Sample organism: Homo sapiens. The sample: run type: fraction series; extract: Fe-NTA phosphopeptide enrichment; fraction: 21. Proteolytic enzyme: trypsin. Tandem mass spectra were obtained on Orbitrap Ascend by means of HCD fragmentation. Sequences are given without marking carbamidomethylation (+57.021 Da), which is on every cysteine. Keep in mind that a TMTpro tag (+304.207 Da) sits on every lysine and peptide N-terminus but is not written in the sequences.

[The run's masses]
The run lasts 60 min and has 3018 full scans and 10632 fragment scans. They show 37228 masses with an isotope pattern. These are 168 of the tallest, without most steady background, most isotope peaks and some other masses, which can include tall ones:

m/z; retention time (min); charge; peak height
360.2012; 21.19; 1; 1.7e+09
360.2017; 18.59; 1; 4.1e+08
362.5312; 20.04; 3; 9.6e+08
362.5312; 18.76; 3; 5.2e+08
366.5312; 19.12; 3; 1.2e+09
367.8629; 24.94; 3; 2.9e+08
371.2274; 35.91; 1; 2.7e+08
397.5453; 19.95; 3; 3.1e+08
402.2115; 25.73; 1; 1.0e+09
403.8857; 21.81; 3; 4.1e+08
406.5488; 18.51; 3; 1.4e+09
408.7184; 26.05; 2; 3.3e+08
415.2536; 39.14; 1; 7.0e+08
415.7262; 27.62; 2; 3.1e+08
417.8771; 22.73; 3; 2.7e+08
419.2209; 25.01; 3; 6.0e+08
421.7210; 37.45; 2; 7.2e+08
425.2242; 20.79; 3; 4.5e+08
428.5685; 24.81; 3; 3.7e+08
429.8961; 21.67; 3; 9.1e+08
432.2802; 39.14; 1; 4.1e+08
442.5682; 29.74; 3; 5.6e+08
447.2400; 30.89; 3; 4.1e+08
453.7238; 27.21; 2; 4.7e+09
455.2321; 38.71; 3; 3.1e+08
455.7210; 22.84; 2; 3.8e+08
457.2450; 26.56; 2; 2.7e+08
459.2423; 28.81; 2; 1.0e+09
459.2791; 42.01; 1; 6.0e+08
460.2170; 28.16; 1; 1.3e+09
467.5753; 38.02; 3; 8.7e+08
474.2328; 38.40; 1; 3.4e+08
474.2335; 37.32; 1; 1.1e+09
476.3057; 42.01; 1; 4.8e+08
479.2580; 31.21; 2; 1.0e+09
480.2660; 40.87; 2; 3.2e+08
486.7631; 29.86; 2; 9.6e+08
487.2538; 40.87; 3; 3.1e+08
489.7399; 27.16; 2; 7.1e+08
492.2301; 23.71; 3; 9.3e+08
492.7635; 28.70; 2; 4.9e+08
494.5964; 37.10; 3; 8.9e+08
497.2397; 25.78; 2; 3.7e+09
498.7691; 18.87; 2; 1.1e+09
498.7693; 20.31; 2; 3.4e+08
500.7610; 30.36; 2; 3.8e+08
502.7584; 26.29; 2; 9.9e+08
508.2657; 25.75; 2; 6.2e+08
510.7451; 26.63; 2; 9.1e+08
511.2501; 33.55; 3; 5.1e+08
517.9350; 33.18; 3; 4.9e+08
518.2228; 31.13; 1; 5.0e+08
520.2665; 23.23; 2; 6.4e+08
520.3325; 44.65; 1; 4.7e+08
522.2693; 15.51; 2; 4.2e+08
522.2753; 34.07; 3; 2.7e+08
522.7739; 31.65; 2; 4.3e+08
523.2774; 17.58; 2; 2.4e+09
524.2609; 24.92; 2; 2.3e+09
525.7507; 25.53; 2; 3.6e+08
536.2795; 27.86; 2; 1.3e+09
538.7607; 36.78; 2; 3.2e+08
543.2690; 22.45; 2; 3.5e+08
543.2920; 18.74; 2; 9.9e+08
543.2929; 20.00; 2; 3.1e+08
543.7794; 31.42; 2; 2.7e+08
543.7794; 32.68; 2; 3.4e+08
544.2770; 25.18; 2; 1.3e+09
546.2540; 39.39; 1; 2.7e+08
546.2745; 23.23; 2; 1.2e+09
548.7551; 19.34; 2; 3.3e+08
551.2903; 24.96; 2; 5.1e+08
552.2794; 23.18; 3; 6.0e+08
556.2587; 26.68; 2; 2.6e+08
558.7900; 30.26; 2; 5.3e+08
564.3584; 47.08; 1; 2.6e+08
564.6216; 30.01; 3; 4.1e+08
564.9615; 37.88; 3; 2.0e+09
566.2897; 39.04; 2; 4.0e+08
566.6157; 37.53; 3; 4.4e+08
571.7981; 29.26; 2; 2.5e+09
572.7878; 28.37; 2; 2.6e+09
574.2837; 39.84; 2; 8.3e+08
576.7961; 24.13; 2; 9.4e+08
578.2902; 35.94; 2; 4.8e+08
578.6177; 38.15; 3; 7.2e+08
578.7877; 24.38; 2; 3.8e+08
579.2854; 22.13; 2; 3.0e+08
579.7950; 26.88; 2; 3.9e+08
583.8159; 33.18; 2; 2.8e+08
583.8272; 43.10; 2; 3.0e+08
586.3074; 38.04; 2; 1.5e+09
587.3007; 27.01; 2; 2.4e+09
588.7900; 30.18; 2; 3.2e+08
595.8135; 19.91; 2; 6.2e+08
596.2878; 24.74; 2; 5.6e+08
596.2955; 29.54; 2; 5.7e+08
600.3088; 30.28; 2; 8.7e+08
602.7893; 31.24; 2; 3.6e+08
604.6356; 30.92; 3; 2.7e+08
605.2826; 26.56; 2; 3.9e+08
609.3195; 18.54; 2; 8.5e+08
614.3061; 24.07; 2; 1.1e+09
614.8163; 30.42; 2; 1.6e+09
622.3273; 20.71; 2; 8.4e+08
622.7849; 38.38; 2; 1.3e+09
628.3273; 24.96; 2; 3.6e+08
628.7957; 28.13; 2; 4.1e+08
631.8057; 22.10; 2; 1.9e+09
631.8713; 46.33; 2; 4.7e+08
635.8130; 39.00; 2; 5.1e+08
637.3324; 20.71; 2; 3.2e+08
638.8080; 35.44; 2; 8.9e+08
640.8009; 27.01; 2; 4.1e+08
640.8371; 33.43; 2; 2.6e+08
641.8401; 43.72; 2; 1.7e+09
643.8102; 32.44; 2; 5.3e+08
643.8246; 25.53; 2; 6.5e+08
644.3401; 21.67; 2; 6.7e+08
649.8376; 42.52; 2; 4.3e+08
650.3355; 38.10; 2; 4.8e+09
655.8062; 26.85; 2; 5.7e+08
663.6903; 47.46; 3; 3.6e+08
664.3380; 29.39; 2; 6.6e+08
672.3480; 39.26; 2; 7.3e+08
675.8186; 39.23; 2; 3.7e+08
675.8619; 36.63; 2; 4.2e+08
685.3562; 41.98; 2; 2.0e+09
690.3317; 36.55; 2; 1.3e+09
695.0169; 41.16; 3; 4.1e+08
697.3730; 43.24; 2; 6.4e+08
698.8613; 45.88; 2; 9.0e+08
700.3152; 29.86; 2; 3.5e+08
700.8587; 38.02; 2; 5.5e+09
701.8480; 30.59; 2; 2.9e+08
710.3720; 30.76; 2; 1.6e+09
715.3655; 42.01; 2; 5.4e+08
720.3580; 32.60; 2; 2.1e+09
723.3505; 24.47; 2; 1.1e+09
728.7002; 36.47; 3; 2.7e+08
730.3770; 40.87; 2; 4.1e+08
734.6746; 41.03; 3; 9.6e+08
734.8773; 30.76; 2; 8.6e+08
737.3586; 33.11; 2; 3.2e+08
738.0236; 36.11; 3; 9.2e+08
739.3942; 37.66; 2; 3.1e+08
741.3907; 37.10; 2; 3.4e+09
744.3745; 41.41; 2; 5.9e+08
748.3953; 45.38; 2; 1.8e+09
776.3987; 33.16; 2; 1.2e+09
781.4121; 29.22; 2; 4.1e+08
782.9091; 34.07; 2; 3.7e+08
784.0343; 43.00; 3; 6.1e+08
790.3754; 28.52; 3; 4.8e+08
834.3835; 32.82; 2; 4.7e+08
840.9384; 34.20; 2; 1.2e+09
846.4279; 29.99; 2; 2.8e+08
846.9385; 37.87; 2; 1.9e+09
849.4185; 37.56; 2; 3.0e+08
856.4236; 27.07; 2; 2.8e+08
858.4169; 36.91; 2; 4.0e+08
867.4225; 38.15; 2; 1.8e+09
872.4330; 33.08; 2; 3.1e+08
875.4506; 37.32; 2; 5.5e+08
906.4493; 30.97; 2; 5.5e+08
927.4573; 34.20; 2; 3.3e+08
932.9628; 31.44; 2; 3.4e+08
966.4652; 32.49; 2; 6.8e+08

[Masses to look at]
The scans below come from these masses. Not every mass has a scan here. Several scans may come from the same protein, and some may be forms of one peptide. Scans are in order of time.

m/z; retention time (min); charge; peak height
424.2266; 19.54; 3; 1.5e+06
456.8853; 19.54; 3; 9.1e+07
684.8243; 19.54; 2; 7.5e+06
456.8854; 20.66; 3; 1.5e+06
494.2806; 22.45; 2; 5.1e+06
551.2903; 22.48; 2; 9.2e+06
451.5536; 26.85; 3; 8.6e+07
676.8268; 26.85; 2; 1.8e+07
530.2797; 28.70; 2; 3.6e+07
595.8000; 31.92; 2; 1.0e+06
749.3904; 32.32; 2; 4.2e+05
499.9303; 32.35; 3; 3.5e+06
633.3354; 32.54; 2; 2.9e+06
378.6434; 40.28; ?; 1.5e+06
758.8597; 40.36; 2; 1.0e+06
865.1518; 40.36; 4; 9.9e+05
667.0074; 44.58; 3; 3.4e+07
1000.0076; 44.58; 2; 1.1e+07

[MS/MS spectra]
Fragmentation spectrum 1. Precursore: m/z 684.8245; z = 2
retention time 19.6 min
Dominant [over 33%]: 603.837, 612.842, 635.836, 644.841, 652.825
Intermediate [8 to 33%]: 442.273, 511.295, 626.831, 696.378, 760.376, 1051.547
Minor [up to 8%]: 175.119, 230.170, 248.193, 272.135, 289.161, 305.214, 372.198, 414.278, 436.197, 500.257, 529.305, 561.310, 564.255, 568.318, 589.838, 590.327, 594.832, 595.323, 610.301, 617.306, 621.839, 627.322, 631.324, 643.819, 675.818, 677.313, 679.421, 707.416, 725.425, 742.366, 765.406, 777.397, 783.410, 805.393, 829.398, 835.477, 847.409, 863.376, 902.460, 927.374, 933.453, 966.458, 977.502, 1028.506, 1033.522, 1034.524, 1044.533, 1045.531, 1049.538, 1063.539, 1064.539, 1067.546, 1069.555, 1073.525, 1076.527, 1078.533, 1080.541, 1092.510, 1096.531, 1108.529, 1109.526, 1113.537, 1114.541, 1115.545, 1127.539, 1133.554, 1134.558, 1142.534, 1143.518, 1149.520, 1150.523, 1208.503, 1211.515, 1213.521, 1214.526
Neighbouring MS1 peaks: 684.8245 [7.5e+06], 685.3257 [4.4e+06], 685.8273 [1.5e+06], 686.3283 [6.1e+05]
Proposed peptide: HS(ph)PVQM(ox)NR
Chance of being right: 99%
Protein: F-BAR domain only protein 2 (FCHO2, Q0JRZ9)
Fragment matches:
175.119: y1+
272.135: y2-NH3+
289.161: y2+
305.214: whole tag
372.198: y3-CH4SO+
414.278: a1+
436.197: y3+
442.273: b1+
500.257: y4-CH4SO+
511.295: b2-H3PO4+
564.255: y4+
635.836: precursor-H3PO4++
652.825: precursor-CH4SO++
675.818: precursor-H2O++
696.378: y6-CH4SO+
707.416: b4-H3PO4+
760.376: y6+
777.397: a4+
805.393: b4+
829.398: y7-H3PO4+
835.477: b5-H3PO4+
863.376: y7-CH4SO+
927.374: y7+
933.453: b5+

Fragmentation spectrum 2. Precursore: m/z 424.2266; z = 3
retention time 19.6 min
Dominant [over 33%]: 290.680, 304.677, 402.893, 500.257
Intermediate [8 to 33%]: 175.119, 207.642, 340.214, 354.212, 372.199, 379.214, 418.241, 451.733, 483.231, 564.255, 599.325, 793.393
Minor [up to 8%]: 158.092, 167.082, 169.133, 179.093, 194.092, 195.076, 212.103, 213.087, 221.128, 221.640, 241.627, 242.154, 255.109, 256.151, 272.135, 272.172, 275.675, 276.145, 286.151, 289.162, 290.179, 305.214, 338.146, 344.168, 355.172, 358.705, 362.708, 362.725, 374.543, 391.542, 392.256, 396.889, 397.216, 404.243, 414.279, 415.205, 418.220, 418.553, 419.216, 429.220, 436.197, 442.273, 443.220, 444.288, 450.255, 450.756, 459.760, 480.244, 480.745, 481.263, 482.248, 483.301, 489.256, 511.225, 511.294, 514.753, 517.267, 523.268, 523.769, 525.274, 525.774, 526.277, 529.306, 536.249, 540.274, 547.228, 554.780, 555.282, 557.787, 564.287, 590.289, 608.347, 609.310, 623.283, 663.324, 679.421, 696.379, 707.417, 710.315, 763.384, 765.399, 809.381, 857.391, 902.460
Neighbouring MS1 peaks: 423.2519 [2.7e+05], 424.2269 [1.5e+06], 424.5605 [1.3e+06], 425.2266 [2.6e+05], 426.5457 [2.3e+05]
Relative to scan 1, this peptide measures about 97.98 Da lighter. The peaks in common include scan 1's b1+, y1+, y2+, y3+ and y4+. Shifted by that mass: scan 1's b4+ to 707.417.
Proposed peptide: HS(-h2o)PVQM(ox)NR
Chance of being right: 85%
Close rivals: none of these (15%)
Protein: F-BAR domain only protein 2 (FCHO2, Q0JRZ9)
Fragment matches:
158.092: y1-NH3+
175.119: y1+
221.640: b1++
256.151: b2++
272.135: y2-NH3+
289.162: y2+
304.677: b3++
305.214: whole tag
354.212: b4++
372.199: y3-CH4SO+
402.893: precursor-CH4SO+++
414.279: a1+
415.205: y7++
418.220: precursor-H2O+++
418.241: b5++
418.553: precursor-NH3+++
436.197: y3+
442.273: b1+
483.301: a2+
500.257: y4-CH4SO+
511.294: b2+
547.228: y4-NH3+
564.255: y4+
599.325: y5-CH4SO+
608.347: b3+
663.324: y5+
679.421: a4+
696.379: y6-CH4SO+
707.417: b4+
765.399: y7-CH4SO+

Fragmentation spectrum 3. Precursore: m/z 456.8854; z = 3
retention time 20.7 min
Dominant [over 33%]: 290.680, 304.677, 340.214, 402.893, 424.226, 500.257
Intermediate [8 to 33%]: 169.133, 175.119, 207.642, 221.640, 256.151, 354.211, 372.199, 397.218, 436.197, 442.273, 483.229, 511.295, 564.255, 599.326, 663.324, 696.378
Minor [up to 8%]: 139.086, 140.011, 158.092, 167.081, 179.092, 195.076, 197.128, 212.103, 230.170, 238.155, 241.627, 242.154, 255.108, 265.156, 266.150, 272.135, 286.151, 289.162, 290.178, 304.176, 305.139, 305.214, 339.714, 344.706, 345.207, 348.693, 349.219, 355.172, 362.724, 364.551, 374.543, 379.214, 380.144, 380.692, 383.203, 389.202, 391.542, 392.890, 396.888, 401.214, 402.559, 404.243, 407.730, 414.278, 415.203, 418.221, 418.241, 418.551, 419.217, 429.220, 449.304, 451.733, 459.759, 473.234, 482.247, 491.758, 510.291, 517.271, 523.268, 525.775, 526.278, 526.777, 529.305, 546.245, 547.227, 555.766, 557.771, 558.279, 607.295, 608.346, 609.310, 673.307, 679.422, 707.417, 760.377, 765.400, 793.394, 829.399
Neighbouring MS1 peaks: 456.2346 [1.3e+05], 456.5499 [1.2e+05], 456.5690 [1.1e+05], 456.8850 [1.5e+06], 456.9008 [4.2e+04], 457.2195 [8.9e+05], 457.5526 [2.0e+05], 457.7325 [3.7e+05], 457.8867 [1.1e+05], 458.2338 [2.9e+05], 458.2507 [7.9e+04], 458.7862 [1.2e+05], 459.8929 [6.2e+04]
Same neutral mass as scan 1, in a different charge state. The peaks in common include scan 1's b1+, y1+, y2+, y3+, y4+ and y6+.
Proposed peptide: HS(ph)PVQM(ox)NR
Chance of being right: 99%
Protein: F-BAR domain only protein 2 (FCHO2, Q0JRZ9)
Fragment matches:
158.092: y1-NH3+
175.119: y1+
221.640: b1++
256.151: b2-H3PO4++
272.135: y2-NH3+
289.162: y2+
304.677: b3-H3PO4++
305.139: b2++
305.214: whole tag
348.693: y6-CH4SO++
354.211: b4-H3PO4++
372.199: y3-CH4SO+
380.692: y6++
414.278: a1+
415.203: y7-H3PO4++
418.241: b5-H3PO4++
424.226: precursor-H3PO4+++
436.197: y3+
442.273: b1+
491.758: b6-H3PO4++
500.257: y4-CH4SO+
511.295: b2-H3PO4+
546.245: y4-H2O+
547.227: y4-NH3+
564.255: y4+
599.326: y5-CH4SO+
608.346: b3-H3PO4+
663.324: y5+
696.378: y6-CH4SO+
707.417: b4-H3PO4+
760.377: y6+
829.399: y7-H3PO4+

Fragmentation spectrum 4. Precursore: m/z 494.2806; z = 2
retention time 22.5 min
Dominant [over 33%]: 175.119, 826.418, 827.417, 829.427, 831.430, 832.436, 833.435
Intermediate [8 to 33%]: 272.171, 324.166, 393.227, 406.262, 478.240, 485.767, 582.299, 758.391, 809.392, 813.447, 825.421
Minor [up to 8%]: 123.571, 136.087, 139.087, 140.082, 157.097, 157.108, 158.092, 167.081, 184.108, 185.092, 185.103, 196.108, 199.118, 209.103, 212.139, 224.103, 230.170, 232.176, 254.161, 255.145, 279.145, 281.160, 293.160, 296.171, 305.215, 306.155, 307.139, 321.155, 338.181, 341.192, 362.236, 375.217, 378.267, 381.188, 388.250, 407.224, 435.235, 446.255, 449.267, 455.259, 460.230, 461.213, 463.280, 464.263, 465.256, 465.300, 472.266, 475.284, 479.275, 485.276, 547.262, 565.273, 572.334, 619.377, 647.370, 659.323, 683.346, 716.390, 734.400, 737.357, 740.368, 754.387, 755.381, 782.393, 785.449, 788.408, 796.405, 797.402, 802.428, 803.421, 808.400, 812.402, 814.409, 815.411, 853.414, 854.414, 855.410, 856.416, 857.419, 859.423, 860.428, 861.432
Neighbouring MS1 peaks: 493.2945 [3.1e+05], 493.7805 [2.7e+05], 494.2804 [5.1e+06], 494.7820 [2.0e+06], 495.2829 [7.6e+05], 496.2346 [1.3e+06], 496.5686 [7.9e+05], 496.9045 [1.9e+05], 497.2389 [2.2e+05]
Proposed peptide: TSPGS(-h2o)PR
Chance of being right: 90%
Protein: Coiled-coil domain-containing protein 86 (CCDC86, Q9H6F5) (or a close relative)
Fragment matches:
157.108: y1-H2O+
158.092: y1-NH3+
175.119: y1+
224.103: internal PGS(-h2o)
254.161: y2-H2O+
255.145: y2-NH3+
272.171: y2+
305.215: whole tag
321.155: internal PGS(-h2o)P
324.166: y3-NH3+
341.192: y3+
378.267: a1+
381.188: y4-NH3+
406.262: b1+
465.300: a2+
475.284: b2-H2O+
478.240: y5-NH3+
485.276: precursor-H2O++
485.767: precursor-NH3++
565.273: y6-NH3+
572.334: b3-H2O+
582.299: y6+
619.377: a4+
647.370: b4+
716.390: b5+
785.449: a6+
813.447: b6+

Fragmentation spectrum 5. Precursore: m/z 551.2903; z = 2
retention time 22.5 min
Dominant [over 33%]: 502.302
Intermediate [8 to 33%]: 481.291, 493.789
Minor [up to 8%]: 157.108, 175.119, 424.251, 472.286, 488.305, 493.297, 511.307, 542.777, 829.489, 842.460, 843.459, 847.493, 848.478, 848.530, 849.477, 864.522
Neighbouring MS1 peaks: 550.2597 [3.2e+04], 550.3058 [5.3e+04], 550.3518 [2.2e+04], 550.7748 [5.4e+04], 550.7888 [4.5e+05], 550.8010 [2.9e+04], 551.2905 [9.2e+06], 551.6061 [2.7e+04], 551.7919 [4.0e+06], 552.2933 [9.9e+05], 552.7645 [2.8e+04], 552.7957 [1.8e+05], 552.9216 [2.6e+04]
Proposed peptide: unknown

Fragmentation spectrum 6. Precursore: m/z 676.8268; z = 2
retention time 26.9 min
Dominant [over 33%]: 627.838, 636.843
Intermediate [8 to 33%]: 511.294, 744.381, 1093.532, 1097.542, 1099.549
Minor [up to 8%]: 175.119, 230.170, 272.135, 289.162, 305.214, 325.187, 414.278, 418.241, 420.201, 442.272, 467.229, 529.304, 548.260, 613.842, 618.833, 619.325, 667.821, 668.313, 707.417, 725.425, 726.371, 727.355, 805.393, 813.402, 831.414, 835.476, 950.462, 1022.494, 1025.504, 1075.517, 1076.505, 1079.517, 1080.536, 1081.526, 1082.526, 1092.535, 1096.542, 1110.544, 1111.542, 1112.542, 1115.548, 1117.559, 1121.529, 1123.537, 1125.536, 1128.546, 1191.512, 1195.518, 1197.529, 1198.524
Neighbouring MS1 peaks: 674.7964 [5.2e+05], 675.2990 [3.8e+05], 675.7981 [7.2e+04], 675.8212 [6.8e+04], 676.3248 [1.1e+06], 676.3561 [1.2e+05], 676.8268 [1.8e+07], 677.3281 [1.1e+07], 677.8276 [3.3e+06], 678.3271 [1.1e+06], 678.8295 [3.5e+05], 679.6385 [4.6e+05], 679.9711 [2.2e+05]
Relative to scan 3, the neutral mass is about 16.00 Da lighter. Recurring here: scan 3's b1+, y1+ and y2+. Shifted by that mass: scan 3's y3+ to 420.201, y4+ to 548.260, y6+ to 744.381.
Proposed peptide: HS(ph)PVQMNR
Chance of being right: 99%
Protein: F-BAR domain only protein 2 (FCHO2, Q0JRZ9)
Fragment matches:
175.119: y1+
272.135: y2-NH3+
289.162: y2+
305.214: whole tag
325.187: internal PVQ
414.278: a1+
418.241: b5-H3PO4++
420.201: y3+
442.272: b1+
467.229: b5++
511.294: b2-H3PO4+
548.260: y4+
627.838: precursor-H3PO4++
667.821: precursor-H2O++
668.313: precursor-NH3++
707.417: b4-H3PO4+
727.355: y6-NH3+
744.381: y6+
805.393: b4+
813.402: y7-H3PO4+
835.476: b5-H3PO4+

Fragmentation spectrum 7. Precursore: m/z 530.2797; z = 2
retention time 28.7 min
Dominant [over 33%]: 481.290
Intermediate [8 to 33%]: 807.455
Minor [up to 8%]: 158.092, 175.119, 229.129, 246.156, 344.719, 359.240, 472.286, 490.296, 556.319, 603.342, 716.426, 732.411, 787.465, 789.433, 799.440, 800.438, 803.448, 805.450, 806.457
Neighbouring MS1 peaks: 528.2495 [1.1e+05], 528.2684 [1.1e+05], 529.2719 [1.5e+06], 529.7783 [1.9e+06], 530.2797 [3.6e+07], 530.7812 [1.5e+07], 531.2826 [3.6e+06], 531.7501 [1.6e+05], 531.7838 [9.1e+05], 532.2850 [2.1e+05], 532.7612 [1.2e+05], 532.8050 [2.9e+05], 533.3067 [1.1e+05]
Proposed peptide: TAGS(ph)IAR
Chance of being right: 70%
Close rivals: T(ph)AGSIAR (30%)
The fragments leave the site open.
Protein: Pleckstrin homology domain-containing family H member 3 (PLEKHH3, Q7Z736)
Fragment matches, taking the likeliest candidate:
158.092: y1-NH3+
175.119: y1+
229.129: y2-NH3+
246.156: y2+
359.240: y3+
481.290: precursor-H3PO4++
556.319: y6-H3PO4+
603.342: b4-H3PO4+
716.426: b5-H3PO4+
787.465: b6-H3PO4+

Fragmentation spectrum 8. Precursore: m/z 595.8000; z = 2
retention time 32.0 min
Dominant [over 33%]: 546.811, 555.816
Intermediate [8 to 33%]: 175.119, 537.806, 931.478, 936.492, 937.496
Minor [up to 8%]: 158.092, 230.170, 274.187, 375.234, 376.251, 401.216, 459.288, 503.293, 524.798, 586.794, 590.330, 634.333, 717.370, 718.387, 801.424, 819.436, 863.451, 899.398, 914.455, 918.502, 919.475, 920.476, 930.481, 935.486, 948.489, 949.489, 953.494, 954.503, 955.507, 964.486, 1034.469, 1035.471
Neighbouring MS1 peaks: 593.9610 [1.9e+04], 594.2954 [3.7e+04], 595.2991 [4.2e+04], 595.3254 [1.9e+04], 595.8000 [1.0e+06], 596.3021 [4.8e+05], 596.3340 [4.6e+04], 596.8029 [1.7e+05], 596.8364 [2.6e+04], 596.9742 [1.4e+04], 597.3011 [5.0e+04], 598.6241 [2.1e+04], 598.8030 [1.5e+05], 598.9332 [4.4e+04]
Proposed peptide: AT(ph)MQTVR
Chance of being right: 99%
Protein: Inositol polyphosphate-5-phosphatase A (INPP5A, Q14642)
Fragment matches:
158.092: y1-NH3+
175.119: y1+
274.187: y2+
375.234: y3+
376.251: b1+
459.288: b2-H3PO4+
503.293: y4+
546.811: precursor-H3PO4++
586.794: precursor-H2O++
590.330: b3-H3PO4+
634.333: y5+
717.370: y6-H3PO4+
718.387: b4-H3PO4+
819.436: b5-H3PO4+
899.398: b5-H2O+
918.502: b6-H3PO4+

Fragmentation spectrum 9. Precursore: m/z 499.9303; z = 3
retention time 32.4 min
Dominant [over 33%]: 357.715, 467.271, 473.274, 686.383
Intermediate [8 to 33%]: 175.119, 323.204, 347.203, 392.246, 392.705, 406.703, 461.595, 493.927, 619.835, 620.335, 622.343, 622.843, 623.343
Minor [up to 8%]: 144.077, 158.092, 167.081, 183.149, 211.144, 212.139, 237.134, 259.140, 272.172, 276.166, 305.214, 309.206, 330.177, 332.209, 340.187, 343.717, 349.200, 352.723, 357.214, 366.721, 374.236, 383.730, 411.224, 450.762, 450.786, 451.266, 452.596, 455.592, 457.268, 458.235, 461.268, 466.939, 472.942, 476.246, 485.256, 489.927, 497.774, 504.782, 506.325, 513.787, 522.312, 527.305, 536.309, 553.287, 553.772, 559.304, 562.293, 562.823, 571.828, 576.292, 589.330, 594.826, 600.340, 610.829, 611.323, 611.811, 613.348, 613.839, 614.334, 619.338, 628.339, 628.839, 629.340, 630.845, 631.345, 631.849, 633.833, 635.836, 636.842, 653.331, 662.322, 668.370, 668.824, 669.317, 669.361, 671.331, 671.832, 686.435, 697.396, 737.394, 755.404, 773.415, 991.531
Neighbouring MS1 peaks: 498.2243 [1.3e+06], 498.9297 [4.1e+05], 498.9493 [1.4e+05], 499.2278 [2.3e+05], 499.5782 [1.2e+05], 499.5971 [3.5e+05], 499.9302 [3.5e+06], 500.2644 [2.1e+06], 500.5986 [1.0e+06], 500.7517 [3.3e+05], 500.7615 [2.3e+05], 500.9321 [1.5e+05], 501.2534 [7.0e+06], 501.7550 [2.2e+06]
Proposed peptide: SPRS(ph)PLEATR
Chance of being right: 99%
Protein: Zinc finger protein 592 (ZNF592, Q92610)
Fragment matches:
158.092: y1-NH3+
175.119: y1+
183.149: internal PL-CO
211.144: internal PL
259.140: y2-NH3+
276.166: y2+
305.214: whole tag
323.204: b3++
330.177: y3-NH3+
340.187: internal PLE
347.203: y3+
357.715: b4-H3PO4++
392.246: b1+
406.703: b4++
411.224: internal PLEA
458.235: y4-H2O+
467.271: precursor-H3PO4+++
476.246: y4+
493.927: precursor-H2O+++
504.782: y9-H3PO4++
527.305: b7-H3PO4++
553.772: y9++
562.823: b8-H3PO4++
576.292: b7++
589.330: y5+
611.811: b8++
613.348: b9-H3PO4++
653.331: b9-H2O++
668.370: y6-H2O+
669.361: y6-NH3+
686.383: y6+
755.404: y7-H3PO4+

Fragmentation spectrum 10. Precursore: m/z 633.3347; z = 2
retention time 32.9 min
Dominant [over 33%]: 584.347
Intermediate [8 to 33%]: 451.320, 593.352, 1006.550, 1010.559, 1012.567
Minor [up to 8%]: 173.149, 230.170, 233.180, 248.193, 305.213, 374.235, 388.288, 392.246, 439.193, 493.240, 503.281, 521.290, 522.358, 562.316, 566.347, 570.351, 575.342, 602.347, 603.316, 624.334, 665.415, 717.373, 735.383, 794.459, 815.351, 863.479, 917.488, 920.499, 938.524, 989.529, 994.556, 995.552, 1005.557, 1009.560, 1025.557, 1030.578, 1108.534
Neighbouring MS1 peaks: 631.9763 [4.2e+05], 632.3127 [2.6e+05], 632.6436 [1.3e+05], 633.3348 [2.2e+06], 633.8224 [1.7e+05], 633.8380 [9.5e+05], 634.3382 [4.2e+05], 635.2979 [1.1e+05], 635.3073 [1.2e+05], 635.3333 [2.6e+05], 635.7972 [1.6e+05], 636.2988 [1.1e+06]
Proposed peptide: not identified

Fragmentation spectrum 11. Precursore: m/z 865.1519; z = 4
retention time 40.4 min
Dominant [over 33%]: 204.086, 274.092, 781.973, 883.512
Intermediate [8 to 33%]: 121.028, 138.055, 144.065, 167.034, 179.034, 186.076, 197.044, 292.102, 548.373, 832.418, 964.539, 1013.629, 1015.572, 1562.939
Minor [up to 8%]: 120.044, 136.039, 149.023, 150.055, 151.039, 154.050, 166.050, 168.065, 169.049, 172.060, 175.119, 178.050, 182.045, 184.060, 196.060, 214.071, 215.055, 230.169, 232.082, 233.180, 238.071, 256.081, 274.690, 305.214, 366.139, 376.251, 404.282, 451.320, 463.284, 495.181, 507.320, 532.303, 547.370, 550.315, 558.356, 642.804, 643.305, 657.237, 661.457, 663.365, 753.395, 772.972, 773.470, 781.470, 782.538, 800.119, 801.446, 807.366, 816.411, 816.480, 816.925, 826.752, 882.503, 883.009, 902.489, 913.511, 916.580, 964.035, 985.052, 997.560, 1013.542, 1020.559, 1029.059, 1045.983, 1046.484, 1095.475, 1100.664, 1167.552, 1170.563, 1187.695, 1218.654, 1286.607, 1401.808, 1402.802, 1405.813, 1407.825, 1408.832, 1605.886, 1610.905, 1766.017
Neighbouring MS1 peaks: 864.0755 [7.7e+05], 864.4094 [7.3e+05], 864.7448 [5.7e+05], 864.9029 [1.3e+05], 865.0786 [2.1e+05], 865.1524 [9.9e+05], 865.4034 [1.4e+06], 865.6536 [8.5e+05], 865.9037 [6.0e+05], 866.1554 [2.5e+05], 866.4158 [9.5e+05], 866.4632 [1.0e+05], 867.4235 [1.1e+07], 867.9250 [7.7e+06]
Proposed peptide: ASSPPGTLPK with O-linked sugar of composition HexNAc2Hex2NeuAc4 (+1894.646 Da) (unlocalised)
Chance of being right: 90%
Protein: Syndecan-3 (SDC3, O75056)
Fragment matches:
138.055: HexNAc fragment
144.065: HexNAc fragment
168.065: HexNAc-2H2O
186.076: HexNAc-H2O
204.086: HexNAc
274.092: NeuAc-H2O
274.690: y2++
292.102: NeuAc
305.214: whole tag
366.139: HexHexNAc
376.251: b1+
451.320: y1+
463.284: b2+
507.320: y7++
532.303: b3-H2O+
548.373: y2+
550.315: b3+
657.237: HexHexNAcNeuAc
661.457: y3+
781.973: Y0++
801.446: b6+
883.512: Y1++
902.489: b7+
916.580: y6+
997.560: b8-H2O+
1013.629: y7+
1015.572: b8+
1100.664: y8+
1187.695: y9+
1562.939: Y0+
1766.017: Y1+

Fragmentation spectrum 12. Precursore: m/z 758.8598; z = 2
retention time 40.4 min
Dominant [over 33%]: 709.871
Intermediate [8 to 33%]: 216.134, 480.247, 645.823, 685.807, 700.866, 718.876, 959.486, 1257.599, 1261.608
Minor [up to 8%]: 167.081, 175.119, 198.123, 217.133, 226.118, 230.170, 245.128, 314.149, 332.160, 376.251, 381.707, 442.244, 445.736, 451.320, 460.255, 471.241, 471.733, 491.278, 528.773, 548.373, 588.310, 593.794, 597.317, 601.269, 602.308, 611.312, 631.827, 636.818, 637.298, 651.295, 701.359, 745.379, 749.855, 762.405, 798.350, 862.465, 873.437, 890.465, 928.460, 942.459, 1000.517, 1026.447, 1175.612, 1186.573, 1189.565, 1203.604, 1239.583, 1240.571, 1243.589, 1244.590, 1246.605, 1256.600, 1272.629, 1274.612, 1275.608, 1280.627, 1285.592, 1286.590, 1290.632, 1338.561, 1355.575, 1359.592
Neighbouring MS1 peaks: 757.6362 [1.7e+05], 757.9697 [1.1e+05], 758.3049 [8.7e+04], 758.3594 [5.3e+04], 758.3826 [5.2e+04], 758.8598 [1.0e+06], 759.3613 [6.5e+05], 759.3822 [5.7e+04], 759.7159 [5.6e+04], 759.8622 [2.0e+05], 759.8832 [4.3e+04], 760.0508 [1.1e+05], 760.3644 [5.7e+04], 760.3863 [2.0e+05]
Proposed peptide: not identified

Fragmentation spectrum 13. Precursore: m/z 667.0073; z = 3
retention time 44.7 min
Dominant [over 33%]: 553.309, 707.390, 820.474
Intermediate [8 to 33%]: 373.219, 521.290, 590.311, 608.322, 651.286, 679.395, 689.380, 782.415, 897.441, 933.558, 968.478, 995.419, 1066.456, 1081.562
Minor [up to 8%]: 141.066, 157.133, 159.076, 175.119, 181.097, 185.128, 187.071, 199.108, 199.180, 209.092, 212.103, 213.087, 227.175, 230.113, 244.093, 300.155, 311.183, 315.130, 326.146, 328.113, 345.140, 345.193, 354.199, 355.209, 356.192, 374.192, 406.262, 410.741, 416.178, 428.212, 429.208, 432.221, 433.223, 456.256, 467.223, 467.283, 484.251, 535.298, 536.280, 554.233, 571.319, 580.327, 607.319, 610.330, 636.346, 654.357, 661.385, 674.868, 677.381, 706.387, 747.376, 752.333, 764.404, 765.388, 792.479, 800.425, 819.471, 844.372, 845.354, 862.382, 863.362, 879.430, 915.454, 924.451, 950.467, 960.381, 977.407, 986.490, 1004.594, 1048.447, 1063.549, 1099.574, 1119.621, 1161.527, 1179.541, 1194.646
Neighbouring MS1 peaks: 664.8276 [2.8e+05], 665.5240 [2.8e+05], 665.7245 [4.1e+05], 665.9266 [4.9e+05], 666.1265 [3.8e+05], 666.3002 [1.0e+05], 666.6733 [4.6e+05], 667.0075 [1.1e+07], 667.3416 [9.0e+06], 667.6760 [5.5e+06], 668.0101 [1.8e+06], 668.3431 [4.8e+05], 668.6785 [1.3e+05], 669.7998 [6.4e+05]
Proposed peptide: TDSVIIADQTPT(ph)PTR
Chance of being right: 99%
Protein: Cyclic AMP-dependent transcription factor ATF-7 (ATF7, P17544)
Fragment matches:
157.133: internal IA-CO
159.076: internal AD-CO
175.119: y1+
181.097: internal TP-H2O
185.128: internal IA
187.071: internal AD
199.108: internal TP
199.180: internal II-CO
212.103: internal QT-H2O
227.175: internal II
230.113: internal QT
244.093: internal DQ
300.155: internal IAD
315.130: internal ADQ
326.146: y5++
345.140: internal DQT
355.209: y3-H2O+
356.192: y3-NH3+
373.219: y3+
406.262: b1+
416.178: internal ADQT
428.212: internal IADQ
456.256: y4-H3PO4+
521.290: b2+
553.309: y5-H3PO4+
554.233: y4+
580.327: a3+
590.311: b3-H2O+
608.322: b3+
651.286: y5+
654.357: y6-H3PO4+
679.395: a4+
689.380: b4-H2O+
707.390: b4+
752.333: y6+
782.415: y7-H3PO4+
792.479: a5+
820.474: b5+
862.382: y7-H2O+
863.362: y7-NH3+
897.441: y8-H3PO4+
933.558: b6+
968.478: y9-H3PO4+
977.407: y8-H2O+
995.419: y8+
1004.594: b7+
1048.447: y9-H2O+
1066.456: y9+
1081.562: y10-H3PO4+
1119.621: b8+
1161.527: y10-H2O+
1179.541: y10+
1194.646: y11-H3PO4+

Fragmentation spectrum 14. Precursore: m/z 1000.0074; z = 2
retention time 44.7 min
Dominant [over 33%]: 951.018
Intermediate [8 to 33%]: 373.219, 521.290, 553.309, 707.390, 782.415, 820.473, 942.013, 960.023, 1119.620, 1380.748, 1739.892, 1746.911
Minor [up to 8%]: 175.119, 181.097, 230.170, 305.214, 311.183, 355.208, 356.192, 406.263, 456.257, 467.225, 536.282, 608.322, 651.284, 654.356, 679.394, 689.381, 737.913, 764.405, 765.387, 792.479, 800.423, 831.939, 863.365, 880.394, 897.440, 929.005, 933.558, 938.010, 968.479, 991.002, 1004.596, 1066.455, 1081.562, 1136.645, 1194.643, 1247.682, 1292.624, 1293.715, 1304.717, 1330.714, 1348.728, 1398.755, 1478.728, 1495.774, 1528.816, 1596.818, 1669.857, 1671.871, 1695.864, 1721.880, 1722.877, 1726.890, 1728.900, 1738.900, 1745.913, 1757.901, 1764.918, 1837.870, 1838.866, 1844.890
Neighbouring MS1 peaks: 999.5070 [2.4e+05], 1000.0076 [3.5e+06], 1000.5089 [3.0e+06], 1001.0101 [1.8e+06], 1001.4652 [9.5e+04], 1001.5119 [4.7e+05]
Same neutral mass as scan 13, in a different charge state and at about the same time. Recurring here: scan 13's b5+, b6+, b7+, b8+, y1+, y3+, y5+ and y9+.
Proposed peptide: TDSVIIADQTPT(ph)PTR
Chance of being right: 99%
Protein: Cyclic AMP-dependent transcription factor ATF-7 (ATF7, P17544)
Fragment matches:
175.119: y1+
305.214: whole tag
355.208: y3-H2O+
356.192: y3-NH3+
373.219: y3+
406.263: b1+
456.257: y4-H3PO4+
521.290: b2+
553.309: y5-H3PO4+
608.322: b3+
651.284: y5+
654.356: y6-H3PO4+
679.394: a4+
689.381: b4-H2O+
707.390: b4+
782.415: y7-H3PO4+
792.479: a5+
820.473: b5+
863.365: y7-NH3+
880.394: y7+
897.440: y8-H3PO4+
933.558: b6+
951.018: precursor-H3PO4++
968.479: y9-H3PO4+
991.002: precursor-H2O++
1004.596: b7+
1066.455: y9+
1081.562: y10-H3PO4+
1119.620: b8+
1194.643: y11-H3PO4+
1247.682: b9+
1292.624: y11+
1293.715: y12-H3PO4+
1330.714: b10-H2O+
1348.728: b10+
1380.748: y13-H3PO4+
1478.728: y13+
1495.774: y14-H3PO4+
1528.816: b12-H3PO4+

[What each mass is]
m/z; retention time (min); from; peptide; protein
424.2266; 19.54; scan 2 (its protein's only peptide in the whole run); HS(-h2o)PVQM(ox)NR; FCHO2 (rests on one peptide)
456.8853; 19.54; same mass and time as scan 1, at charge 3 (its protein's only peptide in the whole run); HS(ph)PVQM(ox)NR; FCHO2 (rests on one peptide)
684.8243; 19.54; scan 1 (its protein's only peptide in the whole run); HS(ph)PVQM(ox)NR; FCHO2 (rests on one peptide)
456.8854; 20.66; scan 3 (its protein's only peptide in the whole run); HS(ph)PVQM(ox)NR; FCHO2 (rests on one peptide)
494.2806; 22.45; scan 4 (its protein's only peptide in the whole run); TSPGS(-h2o)PR; CCDC86 (or a close relative) (rests on one peptide)
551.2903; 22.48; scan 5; unknown; -
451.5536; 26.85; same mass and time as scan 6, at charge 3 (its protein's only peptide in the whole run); HS(ph)PVQMNR; FCHO2 (rests on one peptide)
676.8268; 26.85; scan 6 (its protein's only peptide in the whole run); HS(ph)PVQMNR; FCHO2 (rests on one peptide)
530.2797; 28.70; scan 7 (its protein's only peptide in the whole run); TAGS(ph)IAR (site uncertain); PLEKHH3 (rests on one peptide)
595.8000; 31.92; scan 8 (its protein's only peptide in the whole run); AT(ph)MQTVR; INPP5A (rests on one peptide)
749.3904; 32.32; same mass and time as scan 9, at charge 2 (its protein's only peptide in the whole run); SPRS(ph)PLEATR; ZNF592 (rests on one peptide)
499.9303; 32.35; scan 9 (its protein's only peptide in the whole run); SPRS(ph)PLEATR; ZNF592 (rests on one peptide)
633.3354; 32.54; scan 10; unknown; -
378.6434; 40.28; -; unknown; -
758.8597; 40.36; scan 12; unknown; -
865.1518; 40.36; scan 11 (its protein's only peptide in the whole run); ASSPPGTLPK with O-linked sugar of composition HexNAc2Hex2NeuAc4 (+1894.646 Da); the site is not settled; SDC3 (rests on one peptide)
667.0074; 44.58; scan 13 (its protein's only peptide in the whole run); TDSVIIADQTPT(ph)PTR; ATF7 (rests on one peptide)
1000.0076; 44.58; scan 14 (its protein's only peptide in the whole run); TDSVIIADQTPT(ph)PTR; ATF7 (rests on one peptide)